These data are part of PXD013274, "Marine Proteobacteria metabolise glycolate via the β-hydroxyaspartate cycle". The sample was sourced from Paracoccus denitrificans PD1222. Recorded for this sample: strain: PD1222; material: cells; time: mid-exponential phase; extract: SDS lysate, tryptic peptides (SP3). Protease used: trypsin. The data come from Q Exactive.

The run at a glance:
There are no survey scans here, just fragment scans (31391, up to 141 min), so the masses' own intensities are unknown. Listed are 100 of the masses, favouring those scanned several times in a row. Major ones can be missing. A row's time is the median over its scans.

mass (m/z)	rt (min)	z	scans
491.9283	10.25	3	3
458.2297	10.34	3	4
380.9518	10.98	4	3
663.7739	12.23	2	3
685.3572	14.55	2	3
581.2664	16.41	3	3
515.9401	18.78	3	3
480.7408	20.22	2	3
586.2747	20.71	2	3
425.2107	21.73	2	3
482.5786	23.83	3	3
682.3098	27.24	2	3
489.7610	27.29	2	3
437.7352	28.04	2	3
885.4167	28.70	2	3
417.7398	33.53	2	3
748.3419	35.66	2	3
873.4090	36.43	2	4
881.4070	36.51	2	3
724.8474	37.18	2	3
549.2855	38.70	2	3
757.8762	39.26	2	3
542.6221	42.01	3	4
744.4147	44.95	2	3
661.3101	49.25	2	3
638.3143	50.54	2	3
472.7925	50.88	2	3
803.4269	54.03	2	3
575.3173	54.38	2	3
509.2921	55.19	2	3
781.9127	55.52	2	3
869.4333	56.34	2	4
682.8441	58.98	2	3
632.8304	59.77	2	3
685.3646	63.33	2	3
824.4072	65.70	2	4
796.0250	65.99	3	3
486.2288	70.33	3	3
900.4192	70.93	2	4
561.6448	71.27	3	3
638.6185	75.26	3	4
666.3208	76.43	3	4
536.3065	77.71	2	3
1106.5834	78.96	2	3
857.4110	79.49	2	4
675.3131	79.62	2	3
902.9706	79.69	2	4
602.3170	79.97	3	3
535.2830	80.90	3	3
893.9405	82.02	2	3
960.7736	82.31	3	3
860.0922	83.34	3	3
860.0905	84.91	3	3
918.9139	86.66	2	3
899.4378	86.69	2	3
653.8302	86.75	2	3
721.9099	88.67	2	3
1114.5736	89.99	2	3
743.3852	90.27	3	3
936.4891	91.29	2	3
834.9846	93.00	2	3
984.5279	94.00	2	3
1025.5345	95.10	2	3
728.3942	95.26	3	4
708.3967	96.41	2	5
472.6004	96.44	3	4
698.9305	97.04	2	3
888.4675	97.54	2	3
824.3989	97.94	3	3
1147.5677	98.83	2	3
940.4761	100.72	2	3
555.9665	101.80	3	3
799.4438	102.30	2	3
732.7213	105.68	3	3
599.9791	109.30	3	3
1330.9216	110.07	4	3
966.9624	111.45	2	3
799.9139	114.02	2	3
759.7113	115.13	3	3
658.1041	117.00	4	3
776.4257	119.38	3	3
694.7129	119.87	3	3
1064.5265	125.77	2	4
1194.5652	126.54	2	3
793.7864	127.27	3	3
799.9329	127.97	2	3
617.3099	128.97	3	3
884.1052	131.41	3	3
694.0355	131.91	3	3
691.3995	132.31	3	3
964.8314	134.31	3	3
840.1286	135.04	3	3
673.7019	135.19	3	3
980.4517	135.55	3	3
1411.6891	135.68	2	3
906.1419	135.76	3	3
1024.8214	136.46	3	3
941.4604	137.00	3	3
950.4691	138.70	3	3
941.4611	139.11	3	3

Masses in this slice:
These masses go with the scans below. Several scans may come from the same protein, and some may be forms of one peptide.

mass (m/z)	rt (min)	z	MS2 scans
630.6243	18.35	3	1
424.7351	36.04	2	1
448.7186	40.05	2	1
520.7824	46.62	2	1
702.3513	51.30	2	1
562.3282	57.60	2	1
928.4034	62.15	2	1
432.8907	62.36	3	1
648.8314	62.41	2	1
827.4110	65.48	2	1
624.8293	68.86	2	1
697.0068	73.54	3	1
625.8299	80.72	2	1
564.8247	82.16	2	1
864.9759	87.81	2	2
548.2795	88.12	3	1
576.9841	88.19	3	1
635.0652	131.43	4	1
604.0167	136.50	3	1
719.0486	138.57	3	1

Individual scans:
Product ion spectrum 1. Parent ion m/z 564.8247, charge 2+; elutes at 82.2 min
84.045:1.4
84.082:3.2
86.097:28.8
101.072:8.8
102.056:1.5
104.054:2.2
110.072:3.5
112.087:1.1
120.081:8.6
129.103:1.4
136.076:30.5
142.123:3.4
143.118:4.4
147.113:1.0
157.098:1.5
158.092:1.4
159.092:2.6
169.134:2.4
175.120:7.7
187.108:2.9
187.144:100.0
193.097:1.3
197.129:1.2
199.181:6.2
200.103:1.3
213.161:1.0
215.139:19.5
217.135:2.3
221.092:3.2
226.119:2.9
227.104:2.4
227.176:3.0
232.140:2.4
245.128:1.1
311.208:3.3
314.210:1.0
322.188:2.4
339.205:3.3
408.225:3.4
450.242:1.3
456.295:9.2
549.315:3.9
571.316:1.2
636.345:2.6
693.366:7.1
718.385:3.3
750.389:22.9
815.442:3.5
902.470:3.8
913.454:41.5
Identified fragments: immonium L/I at 86.097 | immonium R-NH3 at 112.087 | immonium F at 120.081 | y1-NH3 at 158.092 | y1 at 175.120 | a2 at 199.181 | b2 at 227.176 | b3 at 314.210 | y7^2 at 408.225 | y4 at 456.295 | y5 at 571.316 | y6 at 718.385 | y7 at 815.442 | y8 at 902.470
Peptide call: LLSPFDPALR
Match probability: 99%

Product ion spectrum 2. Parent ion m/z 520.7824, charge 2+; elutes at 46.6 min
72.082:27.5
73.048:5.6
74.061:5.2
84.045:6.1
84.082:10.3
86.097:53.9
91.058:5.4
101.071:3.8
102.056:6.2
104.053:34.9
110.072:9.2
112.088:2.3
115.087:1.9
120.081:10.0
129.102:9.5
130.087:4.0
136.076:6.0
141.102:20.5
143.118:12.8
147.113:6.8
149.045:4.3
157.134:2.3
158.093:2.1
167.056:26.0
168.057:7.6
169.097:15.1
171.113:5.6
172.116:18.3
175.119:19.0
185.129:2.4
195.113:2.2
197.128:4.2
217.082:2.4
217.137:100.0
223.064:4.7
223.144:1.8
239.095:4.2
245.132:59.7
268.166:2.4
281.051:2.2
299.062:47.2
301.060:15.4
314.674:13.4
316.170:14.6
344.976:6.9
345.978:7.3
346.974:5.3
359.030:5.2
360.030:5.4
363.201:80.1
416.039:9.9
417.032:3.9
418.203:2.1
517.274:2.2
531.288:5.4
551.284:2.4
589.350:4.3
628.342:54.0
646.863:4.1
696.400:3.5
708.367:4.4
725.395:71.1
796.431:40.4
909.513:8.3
Identified fragments: immonium E-H2O at 84.045 | immonium L/I at 86.097 | immonium E at 102.056 | immonium M at 104.053 | immonium R-NH3 at 112.088 | int(AP-CO) at 141.102 | int(LA-CO) at 157.134 | y1-NH3 at 158.093 | int(AP) at 169.097 | y1 at 175.119 | int(LA) at 185.129 | int(PP) at 195.113 | a2 at 217.137 | b2 at 245.132 | y5^2 at 314.674 | b3 at 316.170 | y6^2 at 363.201 | y3 at 418.203 | y4 at 531.288 | int(PPLNE) at 551.284 | y5 at 628.342 | y6-NH3 at 708.367 | y6 at 725.395 | y7 at 796.431 | y8 at 909.513
Peptide call: MLAPPLNER
Match probability: 99%

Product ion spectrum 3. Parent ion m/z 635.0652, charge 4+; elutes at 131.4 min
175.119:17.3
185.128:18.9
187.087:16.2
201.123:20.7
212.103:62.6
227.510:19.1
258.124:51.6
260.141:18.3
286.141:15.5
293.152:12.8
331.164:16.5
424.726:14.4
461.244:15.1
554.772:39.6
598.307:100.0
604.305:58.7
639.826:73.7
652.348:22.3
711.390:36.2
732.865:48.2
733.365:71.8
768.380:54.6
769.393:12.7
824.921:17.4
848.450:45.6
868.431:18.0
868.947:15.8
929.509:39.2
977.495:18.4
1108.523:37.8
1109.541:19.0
Identified fragments: y1 at 175.119 | int(IA) at 185.128 | int(LS) at 201.123 | b3-H2O at 212.103 | int(AW) at 258.124 | int(DGL) at 286.141 | b4 at 331.164 | y7^2 at 424.726 | y4 at 461.244 | y9^2 at 554.772 | y5 at 598.307 | y10^2 at 604.305 | y11^2 at 639.826 | y6 at 711.390 | y12^2 at 732.865 | y12^2 M+1 at 733.365 | y13^2 at 768.380 | y14^2 at 824.921 | y7 at 848.450 | y15^2 at 868.431 | y8 at 977.495 | y9 at 1108.523
Peptide call: GTATWDGLSIAWAVMEHLHATNR
Match probability: 99%

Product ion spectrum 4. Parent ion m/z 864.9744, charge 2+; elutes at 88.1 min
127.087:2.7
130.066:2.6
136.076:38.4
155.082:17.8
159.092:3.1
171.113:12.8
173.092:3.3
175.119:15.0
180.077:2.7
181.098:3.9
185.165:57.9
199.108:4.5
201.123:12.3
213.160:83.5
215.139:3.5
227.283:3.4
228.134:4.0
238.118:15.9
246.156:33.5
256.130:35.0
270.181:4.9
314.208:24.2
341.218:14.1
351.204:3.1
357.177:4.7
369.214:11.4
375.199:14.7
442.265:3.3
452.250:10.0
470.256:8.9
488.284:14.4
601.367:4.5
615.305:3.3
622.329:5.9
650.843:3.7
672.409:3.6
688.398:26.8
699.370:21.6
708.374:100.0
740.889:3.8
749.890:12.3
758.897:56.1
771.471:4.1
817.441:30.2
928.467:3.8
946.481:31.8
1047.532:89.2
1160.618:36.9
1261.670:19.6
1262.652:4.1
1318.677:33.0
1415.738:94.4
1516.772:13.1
Identified fragments: int(PG-CO) at 127.087 | int(PG) at 155.082 | int(TP-CO) at 171.113 | y1 at 175.119 | int(TP-H2O) at 181.098 | a2 at 185.165 | int(TP) at 199.108 | int(VT) at 201.123 | b2 at 213.160 | int(TL) at 215.139 | int(TPG-H2O) at 238.118 | y2 at 246.156 | int(TPG) at 256.130 | b3 at 314.208 | int(TPGT) at 357.177 | int(PGTL) at 369.214 | y3 at 375.199 | y4 at 488.284 | y5 at 601.367 | y11-H2O^2 at 622.329 | y12-H2O^2 at 650.843 | y6 at 688.398 | y13-H2O^2 at 699.370 | y13^2 at 708.374 | y14-H2O^2 at 749.890 | y14^2 at 758.897 | y7 at 817.441 | y8-H2O at 928.467 | y8 at 946.481 | y9 at 1047.532 | y10 at 1160.618 | y11 at 1261.670 | y12 at 1318.677 | y13 at 1415.738
Peptide call: LVTPGTLTEESLLEAR
Match probability: 99%

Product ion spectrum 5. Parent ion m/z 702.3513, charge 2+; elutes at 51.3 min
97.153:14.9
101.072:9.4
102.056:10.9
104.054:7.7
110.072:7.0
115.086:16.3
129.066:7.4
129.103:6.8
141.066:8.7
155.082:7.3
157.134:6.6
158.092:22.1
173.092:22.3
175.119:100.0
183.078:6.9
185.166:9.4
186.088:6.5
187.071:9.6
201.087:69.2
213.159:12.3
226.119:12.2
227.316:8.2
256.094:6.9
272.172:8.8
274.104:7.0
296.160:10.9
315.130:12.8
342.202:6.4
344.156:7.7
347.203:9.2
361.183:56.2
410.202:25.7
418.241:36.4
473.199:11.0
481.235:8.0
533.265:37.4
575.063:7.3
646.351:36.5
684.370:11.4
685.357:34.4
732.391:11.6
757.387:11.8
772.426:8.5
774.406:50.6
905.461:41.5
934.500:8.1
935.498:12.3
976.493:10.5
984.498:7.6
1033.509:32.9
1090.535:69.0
Identified fragments: immonium Q at 101.072 | a1 at 102.056 | immonium M at 104.054 | int(GA) at 129.066 | y1-NH3 at 158.092 | a2 at 173.092 | y1 at 175.119 | b2-H2O at 183.078 | int(GGA) at 186.088 | int(DA) at 187.071 | b2 at 201.087 | b3-H2O at 296.160 | y3 at 347.203 | b5-H2O at 410.202 | y4 at 418.241 | b6-H2O at 481.235 | y5 at 533.265 | y6 at 646.351 | y7-NH3 at 757.387 | y7 at 774.406 | y8 at 905.461 | y9 at 976.493 | y10 at 1033.509 | y11 at 1090.535
Peptide call: EALGGAMQIDAATR
Match probability: 99%

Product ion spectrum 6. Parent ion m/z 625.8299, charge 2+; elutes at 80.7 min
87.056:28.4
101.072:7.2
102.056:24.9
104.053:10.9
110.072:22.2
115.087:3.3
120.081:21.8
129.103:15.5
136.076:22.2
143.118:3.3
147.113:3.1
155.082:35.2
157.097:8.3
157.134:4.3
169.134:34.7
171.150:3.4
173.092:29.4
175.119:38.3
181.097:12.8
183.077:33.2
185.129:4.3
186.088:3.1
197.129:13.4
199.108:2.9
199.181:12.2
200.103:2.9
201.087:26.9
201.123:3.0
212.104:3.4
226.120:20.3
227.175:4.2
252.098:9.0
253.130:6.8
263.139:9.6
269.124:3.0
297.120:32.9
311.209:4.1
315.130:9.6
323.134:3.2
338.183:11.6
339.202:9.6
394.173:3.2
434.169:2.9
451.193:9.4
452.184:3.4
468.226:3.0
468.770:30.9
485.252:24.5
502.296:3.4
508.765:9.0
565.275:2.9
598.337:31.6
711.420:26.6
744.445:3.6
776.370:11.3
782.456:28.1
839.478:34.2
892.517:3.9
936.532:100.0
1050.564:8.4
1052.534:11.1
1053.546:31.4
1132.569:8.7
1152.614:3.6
Identified fragments: immonium N at 87.056 | a1 at 102.056 | immonium F at 120.081 | immonium Y at 136.076 | int(PG) at 155.082 | int(AL-CO) at 157.134 | a2 at 173.092 | y1 at 175.119 | b2-H2O at 183.077 | int(AL) at 185.129 | int(AN) at 186.088 | int(LL-CO) at 199.181 | b2 at 201.087 | int(NP) at 212.104 | int(PGA) at 226.120 | int(LL) at 227.175 | int(NPG) at 269.124 | b3-H2O at 297.120 | b3 at 315.130 | y2 at 338.183 | int(PGAL) at 339.202 | b4-H2O at 394.173 | b5-H2O at 451.193 | y3-NH3 at 468.226 | y8^2 at 468.770 | y3 at 485.252 | y4 at 598.337 | y5 at 711.420 | y6 at 782.456 | y7 at 839.478 | y8 at 936.532
Peptide call: EANPGALLFYR
Match probability: 99%

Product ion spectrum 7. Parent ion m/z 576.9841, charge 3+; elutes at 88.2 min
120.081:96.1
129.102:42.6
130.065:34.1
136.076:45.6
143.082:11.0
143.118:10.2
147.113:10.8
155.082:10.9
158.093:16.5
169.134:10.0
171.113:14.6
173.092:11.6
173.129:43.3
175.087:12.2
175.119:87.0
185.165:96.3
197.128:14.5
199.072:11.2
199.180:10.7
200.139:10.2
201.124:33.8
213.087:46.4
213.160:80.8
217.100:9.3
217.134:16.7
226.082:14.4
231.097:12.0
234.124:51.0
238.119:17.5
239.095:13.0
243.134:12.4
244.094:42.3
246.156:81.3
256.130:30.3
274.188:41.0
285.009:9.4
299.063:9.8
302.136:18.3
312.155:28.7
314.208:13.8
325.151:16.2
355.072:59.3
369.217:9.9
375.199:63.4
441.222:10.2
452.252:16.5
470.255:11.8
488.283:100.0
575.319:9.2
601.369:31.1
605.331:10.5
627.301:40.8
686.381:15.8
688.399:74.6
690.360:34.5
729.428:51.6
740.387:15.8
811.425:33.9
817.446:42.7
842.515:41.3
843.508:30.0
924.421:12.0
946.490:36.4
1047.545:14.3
The same neutral mass as scan 4, at another charge and at about the same time. The peaks in common include that scan's y1, y2, y3, y4, y5, y6, y7 and y8.
Identified fragments: y1-NH3 at 158.093 | y1 at 175.119 | a2 at 185.165 | b2 at 213.160 | int(TPG-H2O) at 238.119 | y2 at 246.156 | int(TPG) at 256.130 | b3 at 314.208 | y3 at 375.199 | y4 at 488.283 | y5 at 601.369 | y6 at 688.399 | y7 at 817.446 | y8 at 946.490
Peptide call: LVTPGTLTEESLLEAR
Match probability: 99%

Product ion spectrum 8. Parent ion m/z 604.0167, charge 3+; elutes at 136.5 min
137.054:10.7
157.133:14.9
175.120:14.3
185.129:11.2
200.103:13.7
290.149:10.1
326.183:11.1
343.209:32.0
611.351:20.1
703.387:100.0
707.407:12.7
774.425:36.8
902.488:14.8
Identified fragments: int(AL-CO) at 157.133 | y1 at 175.120 | int(AL) at 185.129 | int(AQ) at 200.103 | y3-NH3 at 326.183 | y3 at 343.209 | b6 at 611.351 | y7 at 703.387 | b7-NH3 at 707.407 | y8 at 774.425 | y9 at 902.488
Peptide call: QNALIAILAQAGGFVPAR
Match probability: 90%

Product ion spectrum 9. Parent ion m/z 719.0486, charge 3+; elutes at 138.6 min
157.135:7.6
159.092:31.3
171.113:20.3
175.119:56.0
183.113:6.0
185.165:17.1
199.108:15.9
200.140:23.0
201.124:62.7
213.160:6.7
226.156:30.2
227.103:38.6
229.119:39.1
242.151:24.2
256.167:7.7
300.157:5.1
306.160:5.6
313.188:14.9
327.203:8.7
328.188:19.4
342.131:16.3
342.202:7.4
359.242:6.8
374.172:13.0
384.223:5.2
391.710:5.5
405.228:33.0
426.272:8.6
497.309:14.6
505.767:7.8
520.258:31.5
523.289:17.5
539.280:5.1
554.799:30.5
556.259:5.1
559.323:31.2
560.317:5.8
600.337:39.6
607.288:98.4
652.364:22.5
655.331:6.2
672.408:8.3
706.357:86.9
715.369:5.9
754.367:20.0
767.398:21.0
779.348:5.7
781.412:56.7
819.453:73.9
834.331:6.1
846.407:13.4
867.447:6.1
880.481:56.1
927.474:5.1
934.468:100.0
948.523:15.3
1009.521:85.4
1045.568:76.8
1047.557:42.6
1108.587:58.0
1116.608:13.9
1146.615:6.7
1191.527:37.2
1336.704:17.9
Identified fragments: int(PT-CO) at 171.113 | y1 at 175.119 | int(VI-CO) at 185.165 | int(PT) at 199.108 | a2 at 201.124 | int(VI) at 213.160 | int(PK) at 226.156 | b2 at 229.119 | y2 at 306.160 | int(KPT) at 327.203 | int(VID) at 328.188 | int(LEV) at 342.202 | y3 at 405.228 | y4 at 520.258 | int(PKPTD) at 539.280 | b10^2 at 554.799 | int(PTDLE) at 556.259 | y5 at 607.288 | b6 at 652.364 | int(PTDLEV) at 655.331 | y6 at 706.357 | b7 at 767.398 | b16-NH3^2 at 867.447 | b8 at 880.481 | y8 at 934.468 | b9 at 1009.521 | y9 at 1047.557 | b10 at 1108.587 | y10 at 1146.615 | b12 at 1336.704
Peptide call: DLPKPTDLEVIDLVSDVMR
Match probability: 99%

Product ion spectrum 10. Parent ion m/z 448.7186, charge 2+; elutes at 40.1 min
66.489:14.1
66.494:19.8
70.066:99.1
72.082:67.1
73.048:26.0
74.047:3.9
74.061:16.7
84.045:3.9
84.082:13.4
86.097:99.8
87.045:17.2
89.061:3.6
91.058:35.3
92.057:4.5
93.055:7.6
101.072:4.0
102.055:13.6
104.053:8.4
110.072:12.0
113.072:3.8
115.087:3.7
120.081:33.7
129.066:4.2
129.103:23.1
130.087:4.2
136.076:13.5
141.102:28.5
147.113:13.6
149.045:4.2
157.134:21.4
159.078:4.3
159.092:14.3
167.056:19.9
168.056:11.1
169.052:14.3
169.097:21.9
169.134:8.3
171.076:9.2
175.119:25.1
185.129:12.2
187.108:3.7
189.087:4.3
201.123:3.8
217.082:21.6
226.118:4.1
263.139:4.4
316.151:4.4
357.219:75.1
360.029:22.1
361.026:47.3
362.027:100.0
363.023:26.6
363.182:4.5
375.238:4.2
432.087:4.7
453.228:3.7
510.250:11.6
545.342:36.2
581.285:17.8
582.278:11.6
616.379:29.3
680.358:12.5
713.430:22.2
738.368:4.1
Identified fragments: immonium V at 72.082 | a1 at 74.061 | immonium M at 104.053 | immonium F at 120.081 | y1 at 175.119 | a2 at 189.087 | b2 at 217.082 | b3 at 316.151 | y3 at 363.182 | y4 at 510.250 | y5 at 581.285 | y6 at 680.358
Peptide call: TDVAFGMR
Match probability: 99%
Likely co-fragmented peptide: LAPAGLTVR/2 at m/z 449.28, with b2 at 185.129 | y3 at 375.238 | y5 at 545.342 | y6 at 616.379 | y7 at 713.430

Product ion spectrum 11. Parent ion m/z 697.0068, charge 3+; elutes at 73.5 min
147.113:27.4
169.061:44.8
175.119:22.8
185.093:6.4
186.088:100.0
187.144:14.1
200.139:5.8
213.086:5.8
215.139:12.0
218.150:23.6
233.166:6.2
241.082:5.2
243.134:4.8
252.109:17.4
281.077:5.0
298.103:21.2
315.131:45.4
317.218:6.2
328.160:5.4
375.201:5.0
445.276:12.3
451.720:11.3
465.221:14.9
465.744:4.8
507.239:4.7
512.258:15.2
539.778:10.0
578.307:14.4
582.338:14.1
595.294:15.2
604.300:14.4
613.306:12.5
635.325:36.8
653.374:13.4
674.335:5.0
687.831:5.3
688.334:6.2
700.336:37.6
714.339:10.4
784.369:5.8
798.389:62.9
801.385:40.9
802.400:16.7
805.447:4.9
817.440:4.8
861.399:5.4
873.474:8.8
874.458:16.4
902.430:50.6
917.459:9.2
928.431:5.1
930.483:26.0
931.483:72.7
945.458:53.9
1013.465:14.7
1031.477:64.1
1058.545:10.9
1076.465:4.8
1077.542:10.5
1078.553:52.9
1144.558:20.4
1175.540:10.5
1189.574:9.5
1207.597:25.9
Identified fragments: y1 at 175.119 | int(IE-CO) at 215.139 | int(IE) at 243.134 | b2 at 252.109 | int(NNV) at 328.160 | y3 at 375.201 | y8^2 at 451.720 | b4 at 465.221 | y9-H2O^2 at 507.239 | y4 at 512.258 | b5 at 578.307 | y5-H2O at 595.294 | y5 at 613.306 | b6 at 635.325 | y6 at 700.336 | b7 at 798.389 | y7 at 801.385 | y8 at 902.430 | a8 at 917.459 | b8-NH3 at 928.431 | b8 at 945.458 | y9-H2O at 1013.465 | y9 at 1031.477 | b9 at 1058.545 | y10 at 1144.558
Peptide call: HNNVLGYFIETTSTHAER
Match probability: 99%

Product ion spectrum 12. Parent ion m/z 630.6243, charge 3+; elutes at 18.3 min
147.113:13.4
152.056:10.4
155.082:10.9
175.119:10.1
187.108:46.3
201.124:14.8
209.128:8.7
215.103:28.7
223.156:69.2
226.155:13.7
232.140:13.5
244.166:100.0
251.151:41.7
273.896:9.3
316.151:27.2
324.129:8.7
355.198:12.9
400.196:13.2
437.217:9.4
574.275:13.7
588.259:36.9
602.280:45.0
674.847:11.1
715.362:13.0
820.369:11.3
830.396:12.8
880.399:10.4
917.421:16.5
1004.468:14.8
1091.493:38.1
Identified fragments: y1 at 147.113 | int(GP) at 155.082 | y3^2 at 187.108 | a2 at 223.156 | y2-H2O at 226.155 | y2 at 244.166 | b2 at 251.151 | b6^2 at 316.151 | int(ADH) at 324.129 | y3-H2O at 355.198 | b8^2 at 400.196 | b4 at 437.217 | b5 at 574.275 | b12^2 at 588.259 | y6 at 602.280 | y7 at 715.362 | y17^2 at 820.369 | y8 at 830.396 | y9 at 917.421 | y10 at 1004.468 | y11 at 1091.493
Peptide call: HIADHGPASSSDLGGDEPK
Match probability: 99%

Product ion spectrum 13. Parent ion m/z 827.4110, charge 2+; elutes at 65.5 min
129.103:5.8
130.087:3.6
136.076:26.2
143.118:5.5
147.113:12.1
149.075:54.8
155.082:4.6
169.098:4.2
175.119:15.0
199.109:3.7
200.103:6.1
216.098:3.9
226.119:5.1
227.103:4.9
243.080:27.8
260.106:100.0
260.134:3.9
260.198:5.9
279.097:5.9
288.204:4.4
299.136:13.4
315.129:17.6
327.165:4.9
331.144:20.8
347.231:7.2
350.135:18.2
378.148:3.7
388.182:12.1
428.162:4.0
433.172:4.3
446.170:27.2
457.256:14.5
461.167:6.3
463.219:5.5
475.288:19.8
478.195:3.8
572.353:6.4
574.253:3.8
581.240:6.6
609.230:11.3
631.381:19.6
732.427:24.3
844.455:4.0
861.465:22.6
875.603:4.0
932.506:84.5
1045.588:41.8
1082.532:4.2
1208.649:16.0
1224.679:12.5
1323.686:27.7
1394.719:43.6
Identified fragments: y1-H2O at 129.103 | y1-NH3 at 130.087 | immonium Y at 136.076 | y1 at 147.113 | int(QA) at 200.103 | int(QS) at 216.098 | b2-NH3 at 243.080 | b2 at 260.106 | y2 at 260.198 | int(DY) at 279.097 | int(QAD) at 315.129 | b3 at 331.144 | y3 at 347.231 | int(ADY) at 350.135 | b4-H2O at 428.162 | b4 at 446.170 | int(ADYI) at 463.219 | y4 at 475.288 | int(QADY) at 478.195 | a5 at 581.240 | b5 at 609.230 | y6 at 631.381 | y7 at 732.427 | y8 at 861.465 | y9 at 932.506 | y10 at 1045.588 | y11 at 1208.649 | y12 at 1323.686 | y13 at 1394.719
Peptide call: MQADYIAETGVQSLK
Match probability: 99%

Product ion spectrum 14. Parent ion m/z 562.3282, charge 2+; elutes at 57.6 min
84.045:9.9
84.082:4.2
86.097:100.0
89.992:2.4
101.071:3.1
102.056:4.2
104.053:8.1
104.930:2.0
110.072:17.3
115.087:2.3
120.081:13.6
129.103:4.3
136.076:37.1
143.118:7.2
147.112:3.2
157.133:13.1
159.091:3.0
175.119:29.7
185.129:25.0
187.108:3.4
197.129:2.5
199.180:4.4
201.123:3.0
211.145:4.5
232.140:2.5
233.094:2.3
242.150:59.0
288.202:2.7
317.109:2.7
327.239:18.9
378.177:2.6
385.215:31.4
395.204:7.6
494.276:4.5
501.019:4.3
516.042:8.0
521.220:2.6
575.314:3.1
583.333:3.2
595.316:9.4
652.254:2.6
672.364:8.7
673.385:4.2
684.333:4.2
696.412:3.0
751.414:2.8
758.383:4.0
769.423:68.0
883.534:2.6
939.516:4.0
Identified fragments: immonium L/I at 86.097 | a2 at 157.133 | y1 at 175.119 | b2 at 185.129 | int(SV) at 187.108 | int(LP) at 211.145 | b3 at 242.150 | y7^2 at 385.215 | y5 at 575.314 | y6 at 672.364 | y7-H2O at 751.414 | y7 at 769.423 | y9 at 939.516
Peptide call: LAGLPPSVVDR
Match probability: 99%

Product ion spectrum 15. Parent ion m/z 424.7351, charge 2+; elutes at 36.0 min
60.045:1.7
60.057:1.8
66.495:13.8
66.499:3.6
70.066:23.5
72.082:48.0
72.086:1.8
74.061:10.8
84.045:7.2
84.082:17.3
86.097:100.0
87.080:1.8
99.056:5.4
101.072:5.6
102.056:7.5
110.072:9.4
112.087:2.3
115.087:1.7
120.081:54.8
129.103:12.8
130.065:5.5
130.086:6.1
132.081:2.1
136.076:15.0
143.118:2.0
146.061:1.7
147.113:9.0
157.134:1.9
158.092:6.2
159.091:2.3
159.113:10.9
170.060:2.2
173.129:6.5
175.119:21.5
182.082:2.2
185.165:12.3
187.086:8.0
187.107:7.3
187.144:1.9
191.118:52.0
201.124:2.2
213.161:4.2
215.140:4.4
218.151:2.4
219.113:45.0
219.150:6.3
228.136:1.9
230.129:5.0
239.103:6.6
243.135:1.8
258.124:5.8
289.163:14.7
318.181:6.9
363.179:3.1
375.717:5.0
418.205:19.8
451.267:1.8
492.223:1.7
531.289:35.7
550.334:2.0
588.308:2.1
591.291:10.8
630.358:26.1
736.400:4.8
Identified fragments: immonium V at 72.082 | immonium E-H2O at 84.045 | immonium L/I at 86.097 | immonium E at 102.056 | immonium R-NH3 at 112.087 | immonium F at 120.081 | y1-NH3 at 158.092 | y1 at 175.119 | int(VI-CO) at 185.165 | a2 at 191.118 | int(VI) at 213.161 | int(IE-CO) at 215.140 | b2 at 219.113 | int(IE) at 243.135 | y3 at 289.163 | b3 at 318.181 | y4 at 418.205 | y5 at 531.289 | y6 at 630.358
Peptide call: AFVIEGGR
Match probability: 99%

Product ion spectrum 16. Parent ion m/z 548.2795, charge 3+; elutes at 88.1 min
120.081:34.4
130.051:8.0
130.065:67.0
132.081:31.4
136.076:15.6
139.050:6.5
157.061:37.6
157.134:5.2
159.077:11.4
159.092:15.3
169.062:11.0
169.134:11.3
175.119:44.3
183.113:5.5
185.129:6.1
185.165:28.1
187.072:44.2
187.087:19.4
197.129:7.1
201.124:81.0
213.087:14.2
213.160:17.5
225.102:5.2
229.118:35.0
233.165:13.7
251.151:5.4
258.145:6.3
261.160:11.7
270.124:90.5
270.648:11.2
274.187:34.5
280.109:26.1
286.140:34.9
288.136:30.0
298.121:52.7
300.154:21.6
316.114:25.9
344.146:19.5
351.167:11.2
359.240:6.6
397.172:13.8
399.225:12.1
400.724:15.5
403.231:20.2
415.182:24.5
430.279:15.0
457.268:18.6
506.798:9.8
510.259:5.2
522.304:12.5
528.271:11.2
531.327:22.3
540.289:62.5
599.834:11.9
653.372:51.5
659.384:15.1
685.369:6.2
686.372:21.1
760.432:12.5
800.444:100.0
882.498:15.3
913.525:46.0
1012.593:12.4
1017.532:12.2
Identified fragments: immonium F at 120.081 | immonium W at 159.092 | y1 at 175.119 | y4^2 at 270.648 | y2 at 274.187 | int(GEV) at 286.140 | a2 at 288.136 | b2-H2O at 298.121 | int(EGE) at 316.114 | int(GEVI) at 399.225 | y6^2 at 400.724 | y3 at 403.231 | y7^2 at 457.268 | y8^2 at 506.798 | y4 at 540.289 | y10^2 at 599.834 | y5 at 653.372 | y6 at 800.444 | y7 at 913.525 | y8 at 1012.593
Peptide call: EWEGEVIFLHEVR
Match probability: 99%
Likely co-fragmented peptide: DLDALVEQTQTAALR/3 at m/z 548.63, with b2 at 229.118 | b3 at 344.146 | y3 at 359.240 | b4 at 415.182 | y4 at 430.279 | b5 at 528.271 | y5 at 531.327 | y6 at 659.384 | y7 at 760.432 | y9 at 1017.532

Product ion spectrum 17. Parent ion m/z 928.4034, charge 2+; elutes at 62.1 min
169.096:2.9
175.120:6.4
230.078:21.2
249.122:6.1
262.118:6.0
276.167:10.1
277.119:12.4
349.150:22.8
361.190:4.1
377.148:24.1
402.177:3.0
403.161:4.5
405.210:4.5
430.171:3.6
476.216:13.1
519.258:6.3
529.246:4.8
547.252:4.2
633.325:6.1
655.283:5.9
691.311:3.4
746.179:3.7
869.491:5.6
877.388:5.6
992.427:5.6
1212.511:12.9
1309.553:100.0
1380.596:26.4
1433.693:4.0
Identified fragments: int(AP) at 169.096 | y1 at 175.120 | b3 at 230.078 | int(GGF) at 262.118 | y2 at 276.167 | a4 at 349.150 | int(GGFV) at 361.190 | b4 at 377.148 | y3 at 405.210 | b5 at 476.216 | a6 at 519.258 | b6-H2O at 529.246 | b6 at 547.252 | y5 at 633.325 | y11^2 at 655.283 | y7 at 877.388 | y8 at 992.427 | y10 at 1212.511 | y11 at 1309.553 | y12 at 1380.596
Peptide call: DGGFVAPGYDEDLDETR
Match probability: 99%

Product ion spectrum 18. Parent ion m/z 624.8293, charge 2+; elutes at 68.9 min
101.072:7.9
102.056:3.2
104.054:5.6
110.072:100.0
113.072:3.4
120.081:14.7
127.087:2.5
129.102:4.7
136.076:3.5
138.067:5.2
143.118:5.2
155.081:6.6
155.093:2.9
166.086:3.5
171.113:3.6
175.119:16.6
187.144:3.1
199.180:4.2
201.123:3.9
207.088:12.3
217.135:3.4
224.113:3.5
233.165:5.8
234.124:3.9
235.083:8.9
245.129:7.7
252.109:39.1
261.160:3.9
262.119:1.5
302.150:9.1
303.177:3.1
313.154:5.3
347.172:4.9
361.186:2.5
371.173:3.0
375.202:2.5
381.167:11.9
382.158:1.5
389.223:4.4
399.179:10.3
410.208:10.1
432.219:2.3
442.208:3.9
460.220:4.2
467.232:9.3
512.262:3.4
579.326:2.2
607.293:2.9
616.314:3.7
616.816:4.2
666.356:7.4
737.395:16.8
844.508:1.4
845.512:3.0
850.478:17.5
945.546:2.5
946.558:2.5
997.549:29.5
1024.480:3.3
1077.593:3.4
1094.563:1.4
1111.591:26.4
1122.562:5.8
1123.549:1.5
Identified fragments: immonium H at 110.072 | immonium F at 120.081 | y1 at 175.119 | a2 at 224.113 | int(FL-CO) at 233.165 | int(NF-CO) at 234.124 | b2-NH3 at 235.083 | b2 at 252.109 | int(FL) at 261.160 | int(NF) at 262.119 | int(NFL) at 375.202 | b3-H2O at 381.167 | b3 at 399.179 | b4 at 512.262 | y5 at 579.326 | parent-NH3^2 at 616.314 | parent-NH3^2 M+1 at 616.816 | y6 at 666.356 | y7 at 737.395 | y8 at 850.478 | y9 at 997.549 | y10-NH3 at 1094.563 | y10 at 1111.591
Peptide call: HNFLASFASVR
Match probability: 99%

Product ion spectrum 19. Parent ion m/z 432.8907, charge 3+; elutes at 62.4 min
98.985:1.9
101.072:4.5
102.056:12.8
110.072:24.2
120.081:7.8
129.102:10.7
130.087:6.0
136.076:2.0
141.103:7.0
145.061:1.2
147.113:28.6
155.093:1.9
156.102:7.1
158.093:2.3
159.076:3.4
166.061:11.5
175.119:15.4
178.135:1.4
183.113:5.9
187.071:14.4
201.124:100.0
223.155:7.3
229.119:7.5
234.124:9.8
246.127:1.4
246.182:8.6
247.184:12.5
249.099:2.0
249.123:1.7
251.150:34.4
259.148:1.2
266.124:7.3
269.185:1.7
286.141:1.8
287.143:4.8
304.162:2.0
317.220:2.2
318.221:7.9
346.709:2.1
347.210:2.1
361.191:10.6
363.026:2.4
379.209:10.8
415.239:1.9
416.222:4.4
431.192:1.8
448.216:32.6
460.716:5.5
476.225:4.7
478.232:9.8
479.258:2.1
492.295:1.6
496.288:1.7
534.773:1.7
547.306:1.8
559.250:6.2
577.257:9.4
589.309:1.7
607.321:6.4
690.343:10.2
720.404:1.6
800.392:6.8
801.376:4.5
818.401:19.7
Identified fragments: immonium Q at 101.072 | immonium E at 102.056 | immonium H at 110.072 | int(SG) at 145.061 | y1-NH3 at 158.093 | int(GE-CO) at 159.076 | y1 at 175.119 | int(GE) at 187.071 | a2 at 201.124 | int(LH-CO) at 223.155 | b2 at 229.119 | int(LH) at 251.150 | int(HQ) at 266.124 | y2 at 304.162 | int(LHQ) at 379.209 | b7-H2O^2 at 416.222 | y4-NH3 at 431.192 | y4 at 448.216 | y8^2 at 478.232 | b4 at 479.258 | int(ILHQ) at 492.295 | y9^2 at 534.773 | y5-H2O at 559.250 | y5 at 577.257 | b5-H2O at 589.309 | b5 at 607.321 | y6 at 690.343 | b6 at 720.404 | y7-H2O at 800.392 | y7-NH3 at 801.376 | y7 at 818.401
Peptide call: DILHQLESGER
Match probability: 99%

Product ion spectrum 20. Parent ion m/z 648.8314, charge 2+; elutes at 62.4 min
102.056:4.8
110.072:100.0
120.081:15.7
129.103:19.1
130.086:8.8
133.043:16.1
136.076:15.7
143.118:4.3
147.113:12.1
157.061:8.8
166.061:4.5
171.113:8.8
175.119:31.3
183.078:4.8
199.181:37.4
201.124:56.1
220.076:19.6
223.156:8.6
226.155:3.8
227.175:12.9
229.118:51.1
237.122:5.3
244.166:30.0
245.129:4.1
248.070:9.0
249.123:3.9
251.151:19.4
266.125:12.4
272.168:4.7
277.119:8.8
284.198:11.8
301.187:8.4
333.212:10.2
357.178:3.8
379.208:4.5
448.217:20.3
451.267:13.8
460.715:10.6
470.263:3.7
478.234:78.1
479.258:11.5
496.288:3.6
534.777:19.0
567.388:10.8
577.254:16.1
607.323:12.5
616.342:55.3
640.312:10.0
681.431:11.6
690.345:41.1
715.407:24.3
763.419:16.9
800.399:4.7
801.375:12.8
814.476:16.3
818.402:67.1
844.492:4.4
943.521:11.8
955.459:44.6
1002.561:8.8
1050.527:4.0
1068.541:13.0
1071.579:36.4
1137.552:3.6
Same neutral mass as scan 19, in a different charge state and at about the same time. Recurring here: that scan's b5, y1, y4, y5, y6, y7, y8^2 and y9^2.
Identified fragments: immonium E at 102.056 | immonium H at 110.072 | y1 at 175.119 | a2 at 201.124 | int(LH-CO) at 223.156 | b2 at 229.118 | int(LH) at 251.151 | int(HQ) at 266.125 | int(LHQ) at 379.208 | y4 at 448.217 | a4 at 451.267 | y8^2 at 478.234 | b4 at 479.258 | y9^2 at 534.777 | y5 at 577.254 | b5 at 607.323 | parent-NH3^2 at 640.312 | y6 at 690.345 | y7-H2O at 800.399 | y7-NH3 at 801.375 | y7 at 818.402 | y8 at 955.459 | y9-H2O at 1050.527 | y9 at 1068.541
Peptide call: DILHQLESGER
Match probability: 99%
Likely co-fragmented peptide: LLGAEVVPVTSGR/2 at m/z 649.38, with b2 at 227.175 | b3 at 284.198 | y6 at 616.342 | y7 at 715.407 | y8 at 814.476 | y9 at 943.521 | y11 at 1071.579

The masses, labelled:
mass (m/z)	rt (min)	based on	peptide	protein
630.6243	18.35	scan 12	HIADHGPASSSDLGGDEPK	Winged helix-turn-helix domain-containing protein (A1AYR2)
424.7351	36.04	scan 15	AFVIEGGR	mutS
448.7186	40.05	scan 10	TDVAFGMR	Antitoxin SocA-like Panacea domain-containing protein (A1AZ71)
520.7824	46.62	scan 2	MLAPPLNER	mutS
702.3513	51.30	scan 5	EALGGAMQIDAATR	mutS
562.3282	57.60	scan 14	LAGLPPSVVDR	mutS
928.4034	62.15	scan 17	DGGFVAPGYDEDLDETR	mutS
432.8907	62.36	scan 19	DILHQLESGER	mutS
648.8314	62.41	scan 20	DILHQLESGER	mutS
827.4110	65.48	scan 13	MQADYIAETGVQSLK	mutS
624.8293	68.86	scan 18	HNFLASFASVR	mutS
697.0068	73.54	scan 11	HNNVLGYFIETTSTHAER	mutS
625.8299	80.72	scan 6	EANPGALLFYR	mutS
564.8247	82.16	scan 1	LLSPFDPALR	Winged helix-turn-helix domain-containing protein (A1AYR2)
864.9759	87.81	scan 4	LVTPGTLTEESLLEAR	mutS
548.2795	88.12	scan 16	EWEGEVIFLHEVR	mutS
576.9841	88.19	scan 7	LVTPGTLTEESLLEAR	mutS
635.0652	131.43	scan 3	GTATWDGLSIAWAVMEHLHATNR	mutS
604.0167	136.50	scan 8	QNALIAILAQAGGFVPAR	mutS
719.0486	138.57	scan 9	DLPKPTDLEVIDLVSDVMR	Antitoxin SocA-like Panacea domain-containing protein (A1AZ71)

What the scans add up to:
- Scans 1 and 12: 2 peptides of Winged helix-turn-helix domain-containing protein (Pden_0292, A1AYR2). These scans cover residues 134-152 and 291-300 of its 398 residues.
- Scans 2, 3, 4, 5, 6, 7, 8, 11, 13, 14, 15, 16, 17, 18, 19 and 20: 14 peptides of DNA mismatch repair protein MutS (mutS, A1B095). These scans cover residues 17-27, 113-128, 130-140, 260-273, 423-439, 452-466, 469-495, 584-591, 638-655, 710-732, 763-775, 790-800 and 803-813 of its 878 residues.
- Scans 9 and 10: 2 peptides of Antitoxin SocA-like Panacea domain-containing protein (Pden_0451, A1AZ71). These scans cover residues 94-112 and 142-149 of its 183 residues.